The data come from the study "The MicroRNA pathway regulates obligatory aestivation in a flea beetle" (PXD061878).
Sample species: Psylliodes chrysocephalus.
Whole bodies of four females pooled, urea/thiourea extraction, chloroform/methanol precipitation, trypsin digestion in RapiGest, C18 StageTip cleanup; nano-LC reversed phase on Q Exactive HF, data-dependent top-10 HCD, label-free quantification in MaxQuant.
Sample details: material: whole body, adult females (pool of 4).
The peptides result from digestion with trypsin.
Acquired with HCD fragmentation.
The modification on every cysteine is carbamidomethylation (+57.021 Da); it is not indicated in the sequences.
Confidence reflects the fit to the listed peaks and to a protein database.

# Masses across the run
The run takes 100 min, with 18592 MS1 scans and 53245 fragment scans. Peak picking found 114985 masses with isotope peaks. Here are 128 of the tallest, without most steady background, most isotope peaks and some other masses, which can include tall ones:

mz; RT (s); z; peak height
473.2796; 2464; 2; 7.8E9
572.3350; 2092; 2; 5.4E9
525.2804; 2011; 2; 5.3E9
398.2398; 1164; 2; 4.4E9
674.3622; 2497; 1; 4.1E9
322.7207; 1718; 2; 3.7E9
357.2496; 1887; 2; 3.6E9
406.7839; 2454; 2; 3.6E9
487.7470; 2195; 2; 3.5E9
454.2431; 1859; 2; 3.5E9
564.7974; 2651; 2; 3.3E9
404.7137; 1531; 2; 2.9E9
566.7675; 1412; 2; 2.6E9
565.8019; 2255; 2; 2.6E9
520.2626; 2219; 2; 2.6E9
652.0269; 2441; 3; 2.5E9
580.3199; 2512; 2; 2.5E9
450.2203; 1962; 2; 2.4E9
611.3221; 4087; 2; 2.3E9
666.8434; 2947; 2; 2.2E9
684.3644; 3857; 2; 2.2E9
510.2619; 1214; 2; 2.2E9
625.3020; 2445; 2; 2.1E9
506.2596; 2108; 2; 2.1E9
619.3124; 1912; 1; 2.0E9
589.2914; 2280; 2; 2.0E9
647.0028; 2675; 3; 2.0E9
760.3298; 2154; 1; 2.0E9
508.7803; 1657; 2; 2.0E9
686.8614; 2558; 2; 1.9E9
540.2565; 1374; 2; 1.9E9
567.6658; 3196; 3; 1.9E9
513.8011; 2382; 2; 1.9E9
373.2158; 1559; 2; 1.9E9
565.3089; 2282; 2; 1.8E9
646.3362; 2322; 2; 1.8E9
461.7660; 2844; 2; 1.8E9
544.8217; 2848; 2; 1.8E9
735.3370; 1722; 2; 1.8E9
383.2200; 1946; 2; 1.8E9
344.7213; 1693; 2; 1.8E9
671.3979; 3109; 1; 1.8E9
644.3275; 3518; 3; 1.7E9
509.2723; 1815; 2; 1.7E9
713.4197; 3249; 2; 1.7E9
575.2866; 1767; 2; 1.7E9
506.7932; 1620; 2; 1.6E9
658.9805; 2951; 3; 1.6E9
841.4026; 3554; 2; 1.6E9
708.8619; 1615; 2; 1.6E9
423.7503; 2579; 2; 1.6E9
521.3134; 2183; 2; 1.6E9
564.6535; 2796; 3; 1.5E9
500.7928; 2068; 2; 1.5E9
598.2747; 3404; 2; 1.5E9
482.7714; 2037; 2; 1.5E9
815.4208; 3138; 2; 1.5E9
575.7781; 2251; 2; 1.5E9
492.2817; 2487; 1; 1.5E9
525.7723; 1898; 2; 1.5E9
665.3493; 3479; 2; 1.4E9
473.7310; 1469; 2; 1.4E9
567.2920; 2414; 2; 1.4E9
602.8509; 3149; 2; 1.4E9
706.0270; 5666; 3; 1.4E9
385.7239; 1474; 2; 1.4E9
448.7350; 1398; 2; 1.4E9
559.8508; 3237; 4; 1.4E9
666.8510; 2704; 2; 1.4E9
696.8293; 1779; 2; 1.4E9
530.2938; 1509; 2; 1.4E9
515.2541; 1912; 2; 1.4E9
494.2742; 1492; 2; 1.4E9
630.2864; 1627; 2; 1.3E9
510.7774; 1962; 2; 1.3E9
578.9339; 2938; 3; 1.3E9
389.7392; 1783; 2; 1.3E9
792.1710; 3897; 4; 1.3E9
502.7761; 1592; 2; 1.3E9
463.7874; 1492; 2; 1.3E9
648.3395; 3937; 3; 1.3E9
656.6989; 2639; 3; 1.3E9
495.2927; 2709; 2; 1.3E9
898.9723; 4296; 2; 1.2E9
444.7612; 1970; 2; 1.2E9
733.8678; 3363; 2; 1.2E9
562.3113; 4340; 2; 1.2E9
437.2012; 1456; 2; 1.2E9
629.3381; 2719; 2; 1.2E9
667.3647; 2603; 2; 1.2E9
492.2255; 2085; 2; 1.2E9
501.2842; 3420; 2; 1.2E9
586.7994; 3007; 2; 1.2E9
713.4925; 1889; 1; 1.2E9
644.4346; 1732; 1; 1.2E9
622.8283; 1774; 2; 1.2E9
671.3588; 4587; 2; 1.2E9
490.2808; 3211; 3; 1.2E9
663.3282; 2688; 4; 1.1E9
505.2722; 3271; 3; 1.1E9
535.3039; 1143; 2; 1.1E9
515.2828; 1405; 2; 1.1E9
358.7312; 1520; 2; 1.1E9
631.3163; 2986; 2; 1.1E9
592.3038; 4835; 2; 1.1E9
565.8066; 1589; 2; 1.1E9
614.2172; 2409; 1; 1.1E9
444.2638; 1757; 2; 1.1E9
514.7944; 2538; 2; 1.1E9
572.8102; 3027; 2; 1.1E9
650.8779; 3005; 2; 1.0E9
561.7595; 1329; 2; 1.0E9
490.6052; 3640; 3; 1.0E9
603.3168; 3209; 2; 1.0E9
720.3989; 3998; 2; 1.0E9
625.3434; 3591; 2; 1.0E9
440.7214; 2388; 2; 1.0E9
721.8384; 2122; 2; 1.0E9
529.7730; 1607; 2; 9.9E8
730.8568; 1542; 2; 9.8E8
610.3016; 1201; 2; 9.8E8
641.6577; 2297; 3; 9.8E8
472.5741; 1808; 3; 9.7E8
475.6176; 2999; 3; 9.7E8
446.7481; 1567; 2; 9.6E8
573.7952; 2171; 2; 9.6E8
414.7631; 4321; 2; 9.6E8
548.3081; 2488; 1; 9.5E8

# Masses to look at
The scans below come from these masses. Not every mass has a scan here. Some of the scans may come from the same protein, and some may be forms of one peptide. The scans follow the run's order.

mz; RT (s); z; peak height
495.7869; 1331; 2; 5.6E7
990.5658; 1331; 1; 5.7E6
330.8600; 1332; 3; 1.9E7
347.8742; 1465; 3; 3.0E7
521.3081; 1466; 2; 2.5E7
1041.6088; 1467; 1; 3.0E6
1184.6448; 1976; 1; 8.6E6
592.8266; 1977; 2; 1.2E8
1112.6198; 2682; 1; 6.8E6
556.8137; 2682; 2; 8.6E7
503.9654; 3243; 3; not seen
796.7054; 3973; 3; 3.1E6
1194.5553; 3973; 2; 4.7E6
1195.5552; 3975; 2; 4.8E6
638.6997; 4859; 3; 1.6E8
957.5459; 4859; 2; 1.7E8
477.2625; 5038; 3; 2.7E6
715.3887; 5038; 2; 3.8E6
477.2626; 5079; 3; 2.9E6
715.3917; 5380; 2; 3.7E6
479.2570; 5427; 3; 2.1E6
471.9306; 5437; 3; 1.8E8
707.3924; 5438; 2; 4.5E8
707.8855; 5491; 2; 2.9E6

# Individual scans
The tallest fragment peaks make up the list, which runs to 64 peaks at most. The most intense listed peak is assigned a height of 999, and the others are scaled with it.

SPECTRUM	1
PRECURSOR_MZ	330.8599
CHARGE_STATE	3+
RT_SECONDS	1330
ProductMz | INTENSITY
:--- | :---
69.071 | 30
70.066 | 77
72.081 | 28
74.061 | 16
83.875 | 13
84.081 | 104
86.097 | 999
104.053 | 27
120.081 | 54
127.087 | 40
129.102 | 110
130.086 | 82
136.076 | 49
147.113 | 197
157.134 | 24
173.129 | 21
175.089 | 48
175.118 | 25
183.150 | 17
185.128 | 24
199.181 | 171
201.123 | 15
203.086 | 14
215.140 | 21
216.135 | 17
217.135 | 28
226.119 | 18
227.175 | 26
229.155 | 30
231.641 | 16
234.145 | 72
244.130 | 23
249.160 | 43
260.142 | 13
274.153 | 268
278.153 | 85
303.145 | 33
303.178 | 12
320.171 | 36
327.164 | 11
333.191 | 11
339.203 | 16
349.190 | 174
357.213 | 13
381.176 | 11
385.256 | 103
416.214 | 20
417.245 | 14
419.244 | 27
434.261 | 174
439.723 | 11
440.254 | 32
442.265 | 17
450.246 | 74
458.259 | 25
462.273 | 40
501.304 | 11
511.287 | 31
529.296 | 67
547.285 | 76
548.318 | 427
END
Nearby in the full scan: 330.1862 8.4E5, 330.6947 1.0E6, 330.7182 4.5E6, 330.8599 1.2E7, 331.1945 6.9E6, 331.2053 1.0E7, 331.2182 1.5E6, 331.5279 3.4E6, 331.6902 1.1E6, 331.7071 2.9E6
Peptide candidates:
  DKITAIAMK [99%]
Annotated peaks: {"y1": 147.113, "y1++": 74.061, "y2": 278.153, "y3": 349.190, "y4": 462.273, "y4++": 231.641, "b2": 244.130, "b3": 357.213, "b4": 458.259, "b5": 529.296, "y1-H2O": 129.102, "y1-NH3": 130.086, "y2-H2O": 260.142, "b2-H2O": 226.119, "b3-H2O": 339.203, "b4-H2O": 440.254, "b5-H2O": 511.287, "a2": 216.135, "a5": 501.304, "AI-CO internal": 157.134, "AM-CO internal": 175.089, "AI internal": 185.128, "AM internal": 203.086, "IT internal": 215.140, "imm. K-NH3": 84.081, "imm. L/I": 86.097, "imm. M": 104.053}

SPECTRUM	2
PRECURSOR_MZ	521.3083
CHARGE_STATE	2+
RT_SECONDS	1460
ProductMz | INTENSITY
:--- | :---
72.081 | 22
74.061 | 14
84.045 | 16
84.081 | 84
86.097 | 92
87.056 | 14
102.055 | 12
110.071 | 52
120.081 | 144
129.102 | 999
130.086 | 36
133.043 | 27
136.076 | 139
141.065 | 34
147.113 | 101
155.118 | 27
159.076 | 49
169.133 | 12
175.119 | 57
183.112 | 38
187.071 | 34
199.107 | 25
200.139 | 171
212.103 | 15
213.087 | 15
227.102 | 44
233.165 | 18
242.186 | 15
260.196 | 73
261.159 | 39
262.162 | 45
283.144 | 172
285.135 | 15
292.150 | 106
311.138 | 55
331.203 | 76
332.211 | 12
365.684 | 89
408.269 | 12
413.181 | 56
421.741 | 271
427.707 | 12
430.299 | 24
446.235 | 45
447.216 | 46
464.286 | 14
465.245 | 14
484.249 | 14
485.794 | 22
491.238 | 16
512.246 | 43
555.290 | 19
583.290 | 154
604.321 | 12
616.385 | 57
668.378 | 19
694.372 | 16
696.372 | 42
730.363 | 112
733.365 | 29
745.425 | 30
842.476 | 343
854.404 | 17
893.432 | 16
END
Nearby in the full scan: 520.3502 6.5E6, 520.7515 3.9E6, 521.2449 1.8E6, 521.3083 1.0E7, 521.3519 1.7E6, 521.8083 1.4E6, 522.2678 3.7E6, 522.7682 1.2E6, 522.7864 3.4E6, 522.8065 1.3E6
Peptide candidates:
  AKPEWVALK [99%]
Annotated peaks: {"y1": 147.113, "y2": 260.196, "y4": 430.299, "y5": 616.385, "y6": 745.425, "y7": 842.476, "y7++": 421.741, "b2": 200.139, "y1-H2O": 129.102, "y1-NH3": 130.086, "y2-H2O": 242.186, "b2-NH3": 183.112, "PEW internal": 413.181, "PEWV internal": 512.246, "PEWVA internal": 583.290, "PEWVAL internal": 696.372, "imm. V": 72.081, "imm. E-H2O": 84.045, "imm. K-NH3": 84.081, "imm. L/I": 86.097, "imm. E": 102.055}

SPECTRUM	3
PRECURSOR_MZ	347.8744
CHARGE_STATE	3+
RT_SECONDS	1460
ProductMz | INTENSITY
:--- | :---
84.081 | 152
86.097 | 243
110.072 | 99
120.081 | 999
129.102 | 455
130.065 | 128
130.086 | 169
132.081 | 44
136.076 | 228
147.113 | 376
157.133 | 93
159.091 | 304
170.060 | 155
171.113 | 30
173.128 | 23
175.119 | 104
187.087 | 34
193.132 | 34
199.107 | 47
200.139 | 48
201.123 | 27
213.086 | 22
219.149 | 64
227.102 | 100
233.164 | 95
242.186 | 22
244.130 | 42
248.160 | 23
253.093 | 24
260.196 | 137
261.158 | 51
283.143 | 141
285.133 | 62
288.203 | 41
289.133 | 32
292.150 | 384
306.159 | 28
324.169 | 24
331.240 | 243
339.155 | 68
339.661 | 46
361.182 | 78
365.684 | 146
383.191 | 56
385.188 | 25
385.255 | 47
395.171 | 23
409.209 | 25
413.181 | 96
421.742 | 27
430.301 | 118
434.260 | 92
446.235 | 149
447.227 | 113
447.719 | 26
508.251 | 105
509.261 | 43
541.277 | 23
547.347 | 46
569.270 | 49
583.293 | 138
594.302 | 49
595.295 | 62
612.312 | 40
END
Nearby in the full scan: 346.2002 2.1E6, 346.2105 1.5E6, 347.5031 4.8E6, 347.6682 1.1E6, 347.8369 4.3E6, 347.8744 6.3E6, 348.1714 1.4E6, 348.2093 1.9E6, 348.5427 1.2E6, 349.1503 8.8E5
The same neutral mass as scan 2, at another charge and at about the same time. The peaks in common include that scan's b2, y1, y2, y4 and y7++.
Peptide candidates:
  AKPEWVALK [99%]
Annotated peaks: {"y1": 147.113, "y2": 260.196, "y4": 430.301, "y7++": 421.742, "b2": 200.139, "b5": 612.312, "y1-H2O": 129.102, "y1-NH3": 130.086, "y2-H2O": 242.186, "b4-NH3": 409.209, "b5-H2O": 594.302, "PEW-H2O internal": 395.171, "PEW internal": 413.181, "KPEW internal": 541.277, "imm. K-NH3": 84.081, "imm. L/I": 86.097, "imm. W": 159.091}

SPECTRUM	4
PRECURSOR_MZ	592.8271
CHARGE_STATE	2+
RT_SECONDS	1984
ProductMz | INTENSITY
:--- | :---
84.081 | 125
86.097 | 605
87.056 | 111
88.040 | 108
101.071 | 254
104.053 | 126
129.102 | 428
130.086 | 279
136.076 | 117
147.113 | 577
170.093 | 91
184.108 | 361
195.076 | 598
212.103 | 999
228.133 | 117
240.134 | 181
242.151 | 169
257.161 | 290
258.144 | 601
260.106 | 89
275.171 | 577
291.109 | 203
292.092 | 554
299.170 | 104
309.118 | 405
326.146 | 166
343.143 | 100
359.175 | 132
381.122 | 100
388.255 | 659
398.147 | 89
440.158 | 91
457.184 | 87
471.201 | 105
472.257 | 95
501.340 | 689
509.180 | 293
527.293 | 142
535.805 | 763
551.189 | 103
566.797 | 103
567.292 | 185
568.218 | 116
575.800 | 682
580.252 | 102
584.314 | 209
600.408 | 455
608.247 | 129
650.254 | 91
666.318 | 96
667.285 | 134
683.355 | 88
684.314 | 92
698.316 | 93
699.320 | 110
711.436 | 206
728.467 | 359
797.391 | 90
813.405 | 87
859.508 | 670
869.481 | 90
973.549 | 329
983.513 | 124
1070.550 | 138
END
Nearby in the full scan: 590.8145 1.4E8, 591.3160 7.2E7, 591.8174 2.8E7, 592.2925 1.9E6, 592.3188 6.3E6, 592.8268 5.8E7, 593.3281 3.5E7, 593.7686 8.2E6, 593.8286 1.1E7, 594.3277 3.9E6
Peptide candidates:
  NPNMQVLLQK [99%]
Annotated peaks: {"y1": 147.113, "y2": 275.171, "y3": 388.255, "y4": 501.340, "y5": 600.408, "y6": 728.467, "y7": 859.508, "y8": 973.549, "y9++": 535.805, "b2": 212.103, "b3": 326.146, "b4": 457.184, "b6": 684.314, "b7": 797.391, "y1-H2O": 129.102, "y1-NH3": 130.086, "y2-H2O": 257.161, "y2-NH3": 258.144, "y6-NH3": 711.436, "y9-NH3++": 527.293, "b2-NH3": 195.076, "b3-NH3": 309.118, "b4-NH3": 440.158, "b5-NH3": 568.218, "b6-NH3": 667.285, "a1": 87.056, "a2": 184.108, "precursor-NH3++": 584.314, "QV internal": 228.133, "LQ internal": 242.151, "MQ internal": 260.106, "PNM internal": 343.143, "MQV internal": 359.175, "PNMQ internal": 471.201, "MQVL internal": 472.257, "PNMQVL internal": 683.355, "imm. K-NH3": 84.081, "imm. L/I": 86.097, "imm. Q": 101.071, "imm. M": 104.053}

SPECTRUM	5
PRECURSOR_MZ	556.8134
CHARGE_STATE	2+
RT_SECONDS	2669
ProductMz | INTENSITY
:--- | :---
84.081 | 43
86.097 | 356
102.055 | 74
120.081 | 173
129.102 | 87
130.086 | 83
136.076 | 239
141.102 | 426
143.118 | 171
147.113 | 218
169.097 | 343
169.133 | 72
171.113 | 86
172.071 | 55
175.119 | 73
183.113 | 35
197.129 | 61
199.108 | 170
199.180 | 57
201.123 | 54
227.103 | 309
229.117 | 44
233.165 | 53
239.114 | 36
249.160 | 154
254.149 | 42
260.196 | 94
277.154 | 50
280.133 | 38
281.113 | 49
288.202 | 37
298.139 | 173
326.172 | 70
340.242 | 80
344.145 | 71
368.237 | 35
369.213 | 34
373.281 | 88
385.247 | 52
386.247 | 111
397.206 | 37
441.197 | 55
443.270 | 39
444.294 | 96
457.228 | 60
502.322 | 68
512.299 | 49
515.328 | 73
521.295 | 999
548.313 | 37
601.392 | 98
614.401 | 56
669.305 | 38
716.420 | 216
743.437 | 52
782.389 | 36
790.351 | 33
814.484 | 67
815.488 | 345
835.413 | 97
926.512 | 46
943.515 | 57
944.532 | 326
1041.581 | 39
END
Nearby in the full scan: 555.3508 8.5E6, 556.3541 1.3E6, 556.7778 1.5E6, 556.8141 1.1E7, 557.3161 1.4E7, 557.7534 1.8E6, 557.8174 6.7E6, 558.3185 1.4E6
Peptide candidates:
  APEVDVELLK [99%]
Annotated peaks: {"y1": 147.113, "y2": 260.196, "y3": 373.281, "y4": 502.322, "y5": 601.392, "y6": 716.420, "y7": 815.488, "y8": 944.532, "y9": 1041.581, "y9++": 521.295, "b2": 169.097, "b3": 298.139, "b4": 397.206, "y1-H2O": 129.102, "y1-NH3": 130.086, "y8-H2O": 926.512, "b3-H2O": 280.133, "b8-H2O": 835.413, "a2": 141.102, "a4": 369.213, "PE-CO internal": 199.108, "EV-CO internal": 201.123, "PE internal": 227.103, "EV internal": 229.117, "PEV internal": 326.172, "EVD internal": 344.145, "PEVD internal": 441.197, "DVEL internal": 457.228, "PEVDVE internal": 669.305, "imm. K-NH3": 84.081, "imm. L/I": 86.097, "imm. E": 102.055}
Probable co-eluting peptide: GIEAEVINLR, charge 2, m/z 557.32; its peaks: b2 171.113, y1 175.119, y2 288.202, y4 515.328, y5 614.401, y6 743.437, y7 814.484, y8 943.515

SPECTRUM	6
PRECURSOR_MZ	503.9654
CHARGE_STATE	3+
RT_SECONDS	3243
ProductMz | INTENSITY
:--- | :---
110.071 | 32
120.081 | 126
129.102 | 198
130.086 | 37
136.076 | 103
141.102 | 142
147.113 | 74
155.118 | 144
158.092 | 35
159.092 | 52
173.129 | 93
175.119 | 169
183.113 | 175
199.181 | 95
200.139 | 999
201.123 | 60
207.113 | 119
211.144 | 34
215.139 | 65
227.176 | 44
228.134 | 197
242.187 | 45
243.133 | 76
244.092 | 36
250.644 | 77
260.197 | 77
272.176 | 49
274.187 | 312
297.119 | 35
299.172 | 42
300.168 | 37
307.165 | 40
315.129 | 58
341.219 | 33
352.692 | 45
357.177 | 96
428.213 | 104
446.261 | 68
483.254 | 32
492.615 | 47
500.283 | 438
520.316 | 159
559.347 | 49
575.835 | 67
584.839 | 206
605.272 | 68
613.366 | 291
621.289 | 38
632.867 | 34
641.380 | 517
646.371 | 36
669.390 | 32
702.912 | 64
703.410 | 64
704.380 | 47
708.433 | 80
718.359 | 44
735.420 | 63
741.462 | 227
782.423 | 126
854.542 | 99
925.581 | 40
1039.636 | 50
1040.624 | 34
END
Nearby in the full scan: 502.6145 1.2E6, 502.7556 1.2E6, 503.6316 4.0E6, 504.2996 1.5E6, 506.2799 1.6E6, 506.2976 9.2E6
Peptide candidates:
  NILENALKLPEVR as its M+1 isotope [99%]
Annotated peaks: {"y1": 175.119, "y2": 274.187, "y4": 500.283, "y4++": 250.644, "y5": 613.366, "y6": 741.462, "y7": 854.542, "y8": 925.581, "y9": 1039.636, "y9++": 520.316, "y10++": 584.839, "y11++": 641.380, "b2": 228.134, "b3": 341.219, "y1-NH3": 158.092, "y4-NH3": 483.254, "y10-H2O++": 575.835, "y11-NH3++": 632.867, "a2": 200.139, "IL-CO internal": 199.181, "LP internal": 211.144, "LE-CO internal": 215.139, "IL internal": 227.176, "LK internal": 242.187, "LE internal": 243.133, "EN internal": 244.092, "ENA-H2O internal": 297.119, "NAL internal": 299.172, "ENA internal": 315.129, "LEN internal": 357.177, "LENA internal": 428.213}

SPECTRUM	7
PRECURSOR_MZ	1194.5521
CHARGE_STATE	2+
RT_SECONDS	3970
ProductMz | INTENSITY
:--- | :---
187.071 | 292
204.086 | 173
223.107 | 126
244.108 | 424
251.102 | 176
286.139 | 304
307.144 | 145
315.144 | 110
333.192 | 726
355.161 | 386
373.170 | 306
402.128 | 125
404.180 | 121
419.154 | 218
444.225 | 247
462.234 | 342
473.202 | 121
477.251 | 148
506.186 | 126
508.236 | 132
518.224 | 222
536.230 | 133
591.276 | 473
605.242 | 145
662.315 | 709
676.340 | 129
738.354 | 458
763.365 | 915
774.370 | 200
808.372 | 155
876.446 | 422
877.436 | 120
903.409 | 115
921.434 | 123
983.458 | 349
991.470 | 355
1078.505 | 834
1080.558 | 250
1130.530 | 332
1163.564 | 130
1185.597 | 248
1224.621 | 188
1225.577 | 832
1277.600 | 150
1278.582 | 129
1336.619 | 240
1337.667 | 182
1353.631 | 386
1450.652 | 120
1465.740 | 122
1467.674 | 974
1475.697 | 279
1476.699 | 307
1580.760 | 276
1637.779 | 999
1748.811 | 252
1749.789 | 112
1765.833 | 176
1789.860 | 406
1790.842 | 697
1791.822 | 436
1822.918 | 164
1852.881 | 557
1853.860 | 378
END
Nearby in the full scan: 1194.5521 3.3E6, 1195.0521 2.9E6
Peptide candidates:
  GEVSYSQGLNQFSDLTAEEWK [99%]
Annotated peaks: {"y2": 333.192, "y3": 462.234, "y4": 591.276, "y5": 662.315, "y6": 763.365, "y7": 876.446, "y8": 991.470, "y9": 1078.505, "y10": 1225.577, "y11": 1353.631, "y12": 1467.674, "y13": 1580.760, "y14": 1637.779, "y15": 1765.833, "y16": 1852.881, "b2": 187.071, "b3": 286.139, "b4": 373.170, "b5": 536.230, "b9": 921.434, "y3-H2O": 444.225, "y12-NH3": 1450.652, "y15-NH3": 1748.811, "b4-H2O": 355.161, "b5-H2O": 518.224, "SY-CO internal": 223.107, "SY internal": 251.102}

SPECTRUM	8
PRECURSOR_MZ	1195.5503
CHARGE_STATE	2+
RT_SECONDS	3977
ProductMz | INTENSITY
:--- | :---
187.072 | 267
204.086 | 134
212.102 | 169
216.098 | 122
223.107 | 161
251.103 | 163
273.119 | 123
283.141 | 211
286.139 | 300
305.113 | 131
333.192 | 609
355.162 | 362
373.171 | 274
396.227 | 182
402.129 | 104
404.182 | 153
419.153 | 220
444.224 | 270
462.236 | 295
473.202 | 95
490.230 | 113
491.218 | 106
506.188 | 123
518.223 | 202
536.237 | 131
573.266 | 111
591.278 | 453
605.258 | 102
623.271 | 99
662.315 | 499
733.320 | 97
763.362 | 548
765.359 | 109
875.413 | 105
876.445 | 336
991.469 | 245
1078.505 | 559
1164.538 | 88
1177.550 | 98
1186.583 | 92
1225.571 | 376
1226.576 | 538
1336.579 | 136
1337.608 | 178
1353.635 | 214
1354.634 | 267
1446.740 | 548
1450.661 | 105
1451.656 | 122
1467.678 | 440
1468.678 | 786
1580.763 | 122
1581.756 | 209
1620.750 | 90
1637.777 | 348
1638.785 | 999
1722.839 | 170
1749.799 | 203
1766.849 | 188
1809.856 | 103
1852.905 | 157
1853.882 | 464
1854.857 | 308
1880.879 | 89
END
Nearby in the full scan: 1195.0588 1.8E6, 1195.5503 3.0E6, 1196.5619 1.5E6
Peptide candidates:
  GEVSYSQGLN[Deamidated]QFSDLTAEEWK as its M+1 isotope [75%]
  GEVSYSQGLNQ[Deamidated]FSDLTAEEWK as its M+1 isotope [10%]
  GEVSYSQ[Deamidated]GLNQFSDLTAEEWK as its M+1 isotope [5%]
Annotated peaks (best match): {"y2": 333.192, "y3": 462.236, "y4": 591.278, "y5": 662.315, "y6": 763.362, "y7": 876.445, "y8": 991.469, "y9": 1078.505, "y10": 1225.571, "y11": 1353.635, "y12": 1468.678, "y13": 1581.756, "y14": 1638.785, "y15": 1766.849, "y16": 1853.882, "b2": 187.072, "b3": 286.139, "b4": 373.171, "b5": 536.237, "b6": 623.271, "b11": 1164.538, "y3-H2O": 444.224, "y4-H2O": 573.266, "y12-H2O": 1450.661, "y12-NH3": 1451.656, "y14-H2O": 1620.750, "y15-NH3": 1749.799, "y15-NH3++": 875.413, "b4-H2O": 355.162, "b5-H2O": 518.223, "b6-H2O": 605.258, "b7-H2O": 733.320, "SQ internal": 216.098, "SY-CO internal": 223.107, "SY internal": 251.103, "SQG internal": 273.119, "y10 isotope": 1226.576, "y11 isotope": 1354.634}

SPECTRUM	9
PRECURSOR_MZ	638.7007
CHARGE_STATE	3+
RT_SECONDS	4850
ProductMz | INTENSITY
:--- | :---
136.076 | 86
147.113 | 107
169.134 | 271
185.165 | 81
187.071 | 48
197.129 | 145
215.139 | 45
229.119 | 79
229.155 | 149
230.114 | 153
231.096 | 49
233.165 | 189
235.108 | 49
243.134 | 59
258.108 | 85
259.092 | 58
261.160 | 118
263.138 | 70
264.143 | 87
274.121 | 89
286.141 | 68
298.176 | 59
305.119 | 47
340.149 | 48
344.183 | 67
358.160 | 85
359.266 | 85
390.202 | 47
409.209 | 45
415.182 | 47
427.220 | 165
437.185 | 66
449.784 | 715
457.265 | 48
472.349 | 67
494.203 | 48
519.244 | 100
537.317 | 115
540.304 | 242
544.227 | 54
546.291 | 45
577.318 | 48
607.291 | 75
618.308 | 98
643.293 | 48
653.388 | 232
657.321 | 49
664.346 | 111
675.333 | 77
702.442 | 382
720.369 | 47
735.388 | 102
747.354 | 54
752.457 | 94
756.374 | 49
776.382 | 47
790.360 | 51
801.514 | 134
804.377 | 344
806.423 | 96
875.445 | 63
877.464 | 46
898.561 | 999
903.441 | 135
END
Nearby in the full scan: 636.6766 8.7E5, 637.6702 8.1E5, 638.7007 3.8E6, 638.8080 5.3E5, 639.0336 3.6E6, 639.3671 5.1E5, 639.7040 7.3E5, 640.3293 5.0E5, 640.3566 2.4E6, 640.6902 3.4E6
Peptide candidates:
  FIEEVEGVIPVTEILVK [99%]
Annotated peaks: {"y1": 147.113, "y3": 359.266, "y4": 472.349, "y6": 702.442, "y7": 801.514, "y8": 898.561, "y8++": 449.784, "b2": 261.160, "b3": 390.202, "b4": 519.244, "b5": 618.308, "b6": 747.354, "b7": 804.377, "b8": 903.441, "y2-NH3": 229.155, "a2": 233.165, "a7": 776.382, "a8": 875.445, "PV-CO internal": 169.134, "EG internal": 187.071, "PV internal": 197.129, "IE-CO internal": 215.139, "EV internal": 229.119, "TE internal": 231.096, "IE internal": 243.134, "EE internal": 259.092, "VEG internal": 286.141, "PVT internal": 298.176, "EEV-H2O internal": 340.149, "TEI internal": 344.183, "EEV internal": 358.160, "EVEG internal": 415.182, "PVTE internal": 427.220, "TEIL internal": 457.265, "PVTEI internal": 540.304, "PVTEIL internal": 653.388}

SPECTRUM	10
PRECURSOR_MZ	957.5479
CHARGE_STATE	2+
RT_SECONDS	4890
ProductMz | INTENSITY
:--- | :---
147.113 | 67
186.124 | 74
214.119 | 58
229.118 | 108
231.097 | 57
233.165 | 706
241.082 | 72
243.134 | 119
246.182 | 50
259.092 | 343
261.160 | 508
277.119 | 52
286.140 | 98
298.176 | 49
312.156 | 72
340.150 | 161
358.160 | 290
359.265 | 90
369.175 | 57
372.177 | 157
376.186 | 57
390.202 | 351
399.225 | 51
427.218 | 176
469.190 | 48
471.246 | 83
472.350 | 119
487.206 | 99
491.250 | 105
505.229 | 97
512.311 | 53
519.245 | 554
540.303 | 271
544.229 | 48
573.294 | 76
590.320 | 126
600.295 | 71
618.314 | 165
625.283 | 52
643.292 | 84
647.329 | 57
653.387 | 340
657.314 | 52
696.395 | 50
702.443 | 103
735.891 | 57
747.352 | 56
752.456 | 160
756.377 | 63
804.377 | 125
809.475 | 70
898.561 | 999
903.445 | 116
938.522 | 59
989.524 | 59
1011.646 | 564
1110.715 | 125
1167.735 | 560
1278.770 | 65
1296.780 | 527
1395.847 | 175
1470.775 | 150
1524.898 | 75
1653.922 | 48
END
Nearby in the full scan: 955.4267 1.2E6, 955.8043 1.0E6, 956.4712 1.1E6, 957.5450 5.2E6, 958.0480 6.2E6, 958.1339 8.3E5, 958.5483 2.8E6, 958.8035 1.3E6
The same neutral mass as scan 9, at another charge. Shared peaks include scan 9's b6, b7, b8, y1, y3, y4, y6 and y8.
Peptide candidates:
  FIEEVEGVIPVTEILVK [99%]
Annotated peaks: {"y1": 147.113, "y2": 246.182, "y3": 359.265, "y4": 472.350, "y6": 702.443, "y8": 898.561, "y9": 1011.646, "y10": 1110.715, "y11": 1167.735, "y12": 1296.780, "y13": 1395.847, "y14": 1524.898, "y15": 1653.922, "b2": 261.160, "b3": 390.202, "b4": 519.245, "b5": 618.314, "b6": 747.352, "b7": 804.377, "b8": 903.445, "y12-H2O": 1278.770, "a2": 233.165, "a4": 491.250, "a5": 590.320, "EV internal": 229.118, "TE internal": 231.097, "EE-H2O internal": 241.082, "IE internal": 243.134, "EE internal": 259.092, "VEG internal": 286.140, "PVT internal": 298.176, "EEV-H2O internal": 340.150, "EEV internal": 358.160, "IEE internal": 372.177, "EGVI internal": 399.225, "PVTE internal": 427.218, "IEEV internal": 471.246, "EEVE internal": 487.206, "PVTEI internal": 540.303, "PVTEIL internal": 653.387}

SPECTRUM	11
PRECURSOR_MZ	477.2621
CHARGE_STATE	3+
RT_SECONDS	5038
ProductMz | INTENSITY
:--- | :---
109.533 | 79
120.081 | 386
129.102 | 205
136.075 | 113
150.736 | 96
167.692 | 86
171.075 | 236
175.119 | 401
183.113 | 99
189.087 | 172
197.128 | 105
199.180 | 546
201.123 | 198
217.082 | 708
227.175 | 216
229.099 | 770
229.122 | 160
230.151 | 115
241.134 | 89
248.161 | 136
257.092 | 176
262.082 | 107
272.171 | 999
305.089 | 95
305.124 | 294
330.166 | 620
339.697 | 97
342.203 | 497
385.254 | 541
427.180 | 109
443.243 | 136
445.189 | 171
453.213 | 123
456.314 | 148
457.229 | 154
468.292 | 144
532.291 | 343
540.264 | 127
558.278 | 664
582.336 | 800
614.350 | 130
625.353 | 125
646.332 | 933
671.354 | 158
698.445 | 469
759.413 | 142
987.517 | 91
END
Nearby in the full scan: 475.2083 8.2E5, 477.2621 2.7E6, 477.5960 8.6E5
Peptide candidates:
  TDLLDILNM[Oxidation]IPR [99%]
Annotated peaks: {"y1": 175.119, "y2": 272.171, "y3": 385.254, "y4": 532.291, "y5": 646.332, "y6": 759.413, "y8": 987.517, "b2": 217.082, "b3": 330.166, "b4": 443.243, "b5": 558.278, "b6": 671.354, "y4-CH4SO": 468.292, "y5-CH4SO": 582.336, "b5-H2O": 540.264, "a2": 189.087, "LL-CO internal": 199.180, "LL internal": 227.175, "DLL internal": 342.203, "DLLD internal": 457.229}

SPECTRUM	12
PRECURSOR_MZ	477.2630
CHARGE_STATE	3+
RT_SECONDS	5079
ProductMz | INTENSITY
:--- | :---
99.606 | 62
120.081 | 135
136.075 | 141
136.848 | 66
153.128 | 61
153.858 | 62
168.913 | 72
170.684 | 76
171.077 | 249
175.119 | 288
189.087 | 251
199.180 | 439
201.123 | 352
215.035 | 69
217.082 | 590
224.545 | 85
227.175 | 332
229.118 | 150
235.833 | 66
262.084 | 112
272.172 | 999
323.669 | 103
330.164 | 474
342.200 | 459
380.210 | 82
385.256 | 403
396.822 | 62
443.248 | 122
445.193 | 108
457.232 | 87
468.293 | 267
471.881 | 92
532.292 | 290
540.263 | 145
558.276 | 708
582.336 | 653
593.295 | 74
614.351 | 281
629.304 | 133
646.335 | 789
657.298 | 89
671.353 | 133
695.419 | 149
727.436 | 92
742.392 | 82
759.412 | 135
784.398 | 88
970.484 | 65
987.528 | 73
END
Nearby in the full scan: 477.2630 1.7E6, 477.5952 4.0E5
Same precursor as scan 11. Recurring here: that scan's b6, y1, y2, y3, y4, y5, y6 and y8.
Peptide candidates:
  TDLLDILNM[Oxidation]IPR [99%]
Annotated peaks: {"y1": 175.119, "y2": 272.172, "y3": 385.256, "y4": 532.292, "y5": 646.335, "y5++": 323.669, "y6": 759.412, "y6++": 380.210, "y8": 987.528, "b2": 217.082, "b3": 330.164, "b4": 443.248, "b5": 558.276, "b6": 671.353, "y4-CH4SO": 468.293, "y5-CH4SO": 582.336, "y5-NH3": 629.304, "y6-CH4SO": 695.419, "y6-NH3": 742.392, "b5-H2O": 540.263, "a2": 189.087, "LL-CO internal": 199.180, "DL-CO internal": 201.123, "LL internal": 227.175, "DL internal": 229.118, "NM[Oxidation] internal": 262.084, "DLL internal": 342.200, "DLLD internal": 457.232}

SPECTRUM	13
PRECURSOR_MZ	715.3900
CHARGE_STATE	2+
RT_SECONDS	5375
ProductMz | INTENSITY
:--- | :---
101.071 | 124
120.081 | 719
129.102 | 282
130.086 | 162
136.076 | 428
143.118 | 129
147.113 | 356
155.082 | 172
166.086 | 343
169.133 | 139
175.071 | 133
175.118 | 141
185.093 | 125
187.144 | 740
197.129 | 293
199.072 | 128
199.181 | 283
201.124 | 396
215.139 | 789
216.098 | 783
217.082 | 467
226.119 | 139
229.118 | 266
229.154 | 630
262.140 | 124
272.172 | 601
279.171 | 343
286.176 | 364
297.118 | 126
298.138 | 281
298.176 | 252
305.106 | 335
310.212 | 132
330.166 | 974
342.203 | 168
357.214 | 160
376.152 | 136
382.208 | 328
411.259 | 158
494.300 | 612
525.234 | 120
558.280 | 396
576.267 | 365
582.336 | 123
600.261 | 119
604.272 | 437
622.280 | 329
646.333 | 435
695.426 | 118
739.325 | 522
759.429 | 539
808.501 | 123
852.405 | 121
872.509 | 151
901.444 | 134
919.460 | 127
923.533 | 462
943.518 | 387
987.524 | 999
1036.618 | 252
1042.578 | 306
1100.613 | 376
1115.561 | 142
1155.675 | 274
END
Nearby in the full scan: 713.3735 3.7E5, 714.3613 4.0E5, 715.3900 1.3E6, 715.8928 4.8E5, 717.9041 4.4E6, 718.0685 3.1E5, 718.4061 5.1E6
The same neutral mass as scan 11, in a different charge state, but 6 min later. Shared peaks include that scan's b2, b3, b5, y1, y2, y5, y6 and y8.
Peptide candidates:
  TDLLDILNM[Oxidation]IPR [99%]
Annotated peaks: {"y1": 175.118, "y2": 272.172, "y5": 646.333, "y6": 759.429, "y7": 872.509, "y8": 987.524, "y9": 1100.613, "b2": 217.082, "b3": 330.166, "b5": 558.280, "y5-CH4SO": 582.336, "y7-CH4SO": 808.501, "y8-CH4SO": 923.533, "y9-CH4SO": 1036.618, "b2-H2O": 199.072, "DLL internal": 342.203}

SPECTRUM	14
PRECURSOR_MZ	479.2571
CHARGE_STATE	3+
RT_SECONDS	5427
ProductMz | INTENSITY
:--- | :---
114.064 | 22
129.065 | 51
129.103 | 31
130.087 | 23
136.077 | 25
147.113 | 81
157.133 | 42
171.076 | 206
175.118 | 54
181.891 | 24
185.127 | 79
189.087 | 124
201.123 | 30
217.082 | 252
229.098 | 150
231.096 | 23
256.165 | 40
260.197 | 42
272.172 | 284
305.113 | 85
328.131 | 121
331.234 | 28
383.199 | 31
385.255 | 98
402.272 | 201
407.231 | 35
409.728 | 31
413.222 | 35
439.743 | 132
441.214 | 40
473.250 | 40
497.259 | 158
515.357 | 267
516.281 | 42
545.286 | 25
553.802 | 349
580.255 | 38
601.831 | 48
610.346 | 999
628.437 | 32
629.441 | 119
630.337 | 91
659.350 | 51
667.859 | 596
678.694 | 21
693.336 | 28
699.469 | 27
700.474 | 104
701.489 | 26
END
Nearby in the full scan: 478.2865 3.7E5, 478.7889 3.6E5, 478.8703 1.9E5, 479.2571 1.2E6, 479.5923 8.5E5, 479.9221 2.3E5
Against scan 12, the neutral mass is about 5.98 Da heavier. The peaks in common include scan 12's b2, y1, y2 and y3.
Peptide candidates:
  TDLLDILNMIPR with a sodium ion in place of a proton (+21.982 Da); the site is not settled [90%]
Annotated peaks: {"y1": 175.118, "y2": 272.172, "y3": 385.255, "y5": 630.337, "y8++": 497.259, "y9++": 553.802, "y10++": 610.346, "y10+++": 407.231, "y11++": 667.859, "b2": 217.082, "b5": 580.255, "b6": 693.336, "y9-NH3++": 545.286, "y10-NH3++": 601.831, "y11-NH3++": 659.350, "a2": 189.087, "precursor-H2O+++": 473.250}

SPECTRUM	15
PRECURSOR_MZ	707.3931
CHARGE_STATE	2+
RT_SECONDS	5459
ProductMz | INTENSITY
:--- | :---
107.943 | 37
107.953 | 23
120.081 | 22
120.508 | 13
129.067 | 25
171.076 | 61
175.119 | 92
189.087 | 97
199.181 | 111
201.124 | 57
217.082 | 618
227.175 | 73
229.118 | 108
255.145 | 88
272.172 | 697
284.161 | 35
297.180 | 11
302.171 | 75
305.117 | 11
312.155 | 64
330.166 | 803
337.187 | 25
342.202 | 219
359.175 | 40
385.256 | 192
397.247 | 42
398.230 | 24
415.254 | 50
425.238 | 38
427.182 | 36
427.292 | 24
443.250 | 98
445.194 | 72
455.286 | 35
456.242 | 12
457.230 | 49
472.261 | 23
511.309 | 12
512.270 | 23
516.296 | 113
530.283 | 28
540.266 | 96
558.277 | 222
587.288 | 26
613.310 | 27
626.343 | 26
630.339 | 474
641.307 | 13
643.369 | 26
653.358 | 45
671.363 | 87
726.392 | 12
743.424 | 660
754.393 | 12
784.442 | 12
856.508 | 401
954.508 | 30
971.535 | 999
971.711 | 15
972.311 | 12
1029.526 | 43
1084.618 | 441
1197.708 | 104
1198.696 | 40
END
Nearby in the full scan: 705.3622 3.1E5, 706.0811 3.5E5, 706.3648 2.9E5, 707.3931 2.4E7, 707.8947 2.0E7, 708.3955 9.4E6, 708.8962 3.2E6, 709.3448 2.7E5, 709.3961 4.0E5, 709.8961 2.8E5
Against scan 11, this peptide measures about 15.99 Da lighter. The peaks in common include that scan's b2, b3, b4, b5, b6, y1, y2 and y3. Moved by the same mass: scan 11's y4 to 516.296, y5 to 630.339, y6 to 743.424, y8 to 971.535.
Peptide candidates:
  TDLLDILNMIPR [99%]
Annotated peaks: {"y1": 175.119, "y2": 272.172, "y3": 385.256, "y4": 516.296, "y5": 630.339, "y6": 743.424, "y7": 856.508, "y8": 971.535, "y9": 1084.618, "y10": 1197.708, "b2": 217.082, "b3": 330.166, "b4": 443.250, "b5": 558.277, "b6": 671.363, "b7": 784.442, "b9": 1029.526, "y2-NH3": 255.145, "y5-NH3": 613.310, "y6-NH3": 726.392, "y8-NH3": 954.508, "b3-H2O": 312.155, "b4-H2O": 425.238, "b5-H2O": 540.266, "a2": 189.087, "a3": 302.171, "a4": 415.254, "a5": 530.283, "a6": 643.369, "LL-CO internal": 199.181, "DL-CO internal": 201.124, "LL internal": 227.175, "DL internal": 229.118, "DLL internal": 342.202, "LNM internal": 359.175, "LLDI internal": 455.286, "DILN internal": 456.242, "DLLD internal": 457.230, "ILNM internal": 472.261}

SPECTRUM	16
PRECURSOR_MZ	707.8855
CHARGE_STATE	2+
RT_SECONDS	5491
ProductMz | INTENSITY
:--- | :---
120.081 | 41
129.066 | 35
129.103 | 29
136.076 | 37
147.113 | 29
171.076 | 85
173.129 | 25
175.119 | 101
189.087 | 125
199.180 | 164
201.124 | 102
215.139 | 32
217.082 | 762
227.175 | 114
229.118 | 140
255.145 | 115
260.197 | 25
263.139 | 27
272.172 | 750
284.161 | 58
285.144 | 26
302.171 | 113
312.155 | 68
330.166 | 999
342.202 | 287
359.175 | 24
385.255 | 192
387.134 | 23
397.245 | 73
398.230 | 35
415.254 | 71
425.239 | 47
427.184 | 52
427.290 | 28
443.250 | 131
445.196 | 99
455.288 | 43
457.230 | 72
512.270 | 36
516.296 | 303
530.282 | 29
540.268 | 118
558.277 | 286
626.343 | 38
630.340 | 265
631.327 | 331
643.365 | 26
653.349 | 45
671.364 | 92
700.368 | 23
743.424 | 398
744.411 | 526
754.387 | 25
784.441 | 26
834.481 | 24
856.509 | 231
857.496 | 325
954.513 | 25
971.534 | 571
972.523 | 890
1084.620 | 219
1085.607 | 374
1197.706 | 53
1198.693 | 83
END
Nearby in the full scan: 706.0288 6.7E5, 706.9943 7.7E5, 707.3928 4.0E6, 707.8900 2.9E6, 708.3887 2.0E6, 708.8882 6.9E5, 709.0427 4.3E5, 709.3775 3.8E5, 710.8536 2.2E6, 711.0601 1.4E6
Relative to scan 15, this peptide measures about 0.98 Da heavier. The peaks in common include scan 15's b4, b5, b6, b7, y1, y2, y3 and y4. Shifted by that mass: scan 15's y5 to 631.327, y6 to 744.411, y7 to 857.496, y8 to 972.523, y9 to 1085.607.
Peptide candidates:
  TDLLDILN[Deamidated]MIPR [90%]
  TDLLDILNMIPR as its M+1 isotope [5%]
Annotated peaks (best match): {"y1": 175.119, "y2": 272.172, "y3": 385.255, "y4": 516.296, "y5": 631.327, "y6": 744.411, "y7": 857.496, "y8": 972.523, "y9": 1085.607, "y10": 1198.693, "b2": 217.082, "b3": 330.166, "b4": 443.250, "b5": 558.277, "b6": 671.364, "b7": 784.441, "y2-NH3": 255.145, "y8-H2O": 954.513, "b3-H2O": 312.155, "b4-H2O": 425.239, "b5-H2O": 540.268, "b6-H2O": 653.349, "a2": 189.087, "a3": 302.171, "a4": 415.254, "a5": 530.282, "a6": 643.365, "LL-CO internal": 199.180, "DL-CO internal": 201.124, "LL internal": 227.175, "DL internal": 229.118, "DLL internal": 342.202, "LLDI internal": 455.288, "DLLD internal": 457.230}

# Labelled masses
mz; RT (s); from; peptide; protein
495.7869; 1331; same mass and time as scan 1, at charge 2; DKITAIAMK; Uncharacterized protein (A0A9P0GL72)
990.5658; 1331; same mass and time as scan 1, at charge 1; DKITAIAMK; Uncharacterized protein (A0A9P0GL72)
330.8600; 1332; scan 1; DKITAIAMK; Uncharacterized protein (A0A9P0GL72)
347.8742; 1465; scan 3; AKPEWVALK; Uncharacterized protein (A0A9P0GL72)
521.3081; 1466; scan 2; AKPEWVALK; Uncharacterized protein (A0A9P0GL72)
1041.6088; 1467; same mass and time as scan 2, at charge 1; AKPEWVALK; Uncharacterized protein (A0A9P0GL72)
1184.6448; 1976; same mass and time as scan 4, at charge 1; NPNMQVLLQK; Uncharacterized protein (A0A9P0GL72)
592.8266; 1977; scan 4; NPNMQVLLQK; Uncharacterized protein (A0A9P0GL72)
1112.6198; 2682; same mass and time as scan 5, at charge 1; APEVDVELLK; Uncharacterized protein (A0A9P0GL72)
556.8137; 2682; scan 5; APEVDVELLK; Uncharacterized protein (A0A9P0GL72)
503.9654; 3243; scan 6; NILENALKLPEVR as its M+1 isotope; Uncharacterized protein (A0A9P0GL72)
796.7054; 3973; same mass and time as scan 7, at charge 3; GEVSYSQGLNQFSDLTAEEWK; Cathepsin propeptide inhibitor domain-containing protein (A0A9P0CL34)
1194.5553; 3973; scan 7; GEVSYSQGLNQFSDLTAEEWK; Cathepsin propeptide inhibitor domain-containing protein (A0A9P0CL34)
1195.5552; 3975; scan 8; GEVSYSQGLN[Deamidated]QFSDLTAEEWK as its M+1 isotope (uncertain); Cathepsin propeptide inhibitor domain-containing protein (A0A9P0CL34)
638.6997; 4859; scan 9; FIEEVEGVIPVTEILVK; Uncharacterized protein (A0A9P0GL72)
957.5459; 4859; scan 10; FIEEVEGVIPVTEILVK; Uncharacterized protein (A0A9P0GL72)
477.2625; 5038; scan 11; TDLLDILNM[Oxidation]IPR; Uncharacterized protein (A0A9P0GL72)
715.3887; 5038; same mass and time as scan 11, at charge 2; TDLLDILNM[Oxidation]IPR; Uncharacterized protein (A0A9P0GL72)
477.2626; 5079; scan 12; TDLLDILNM[Oxidation]IPR; Uncharacterized protein (A0A9P0GL72)
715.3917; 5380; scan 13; TDLLDILNM[Oxidation]IPR; Uncharacterized protein (A0A9P0GL72)
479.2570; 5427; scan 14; TDLLDILNMIPR and a sodium ion in place of a proton (+21.982 Da), position not fixed by the fragments; Uncharacterized protein (A0A9P0GL72)
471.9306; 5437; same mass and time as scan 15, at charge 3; TDLLDILNMIPR; Uncharacterized protein (A0A9P0GL72)
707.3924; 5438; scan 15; TDLLDILNMIPR; Uncharacterized protein (A0A9P0GL72)
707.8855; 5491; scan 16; TDLLDILN[Deamidated]MIPR; Uncharacterized protein (A0A9P0GL72)

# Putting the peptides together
- Scans 1, 2, 3, 4, 5, 6, 9, 10, 11, 12, 13, 14, 15 and 16: 7 peptides of Uncharacterized protein (PSYICH_LOCUS13462, A0A9P0GL72). These scans cover residues 32-62, 91-99, 140-156, 164-173 and 181-193 of its 224 residues.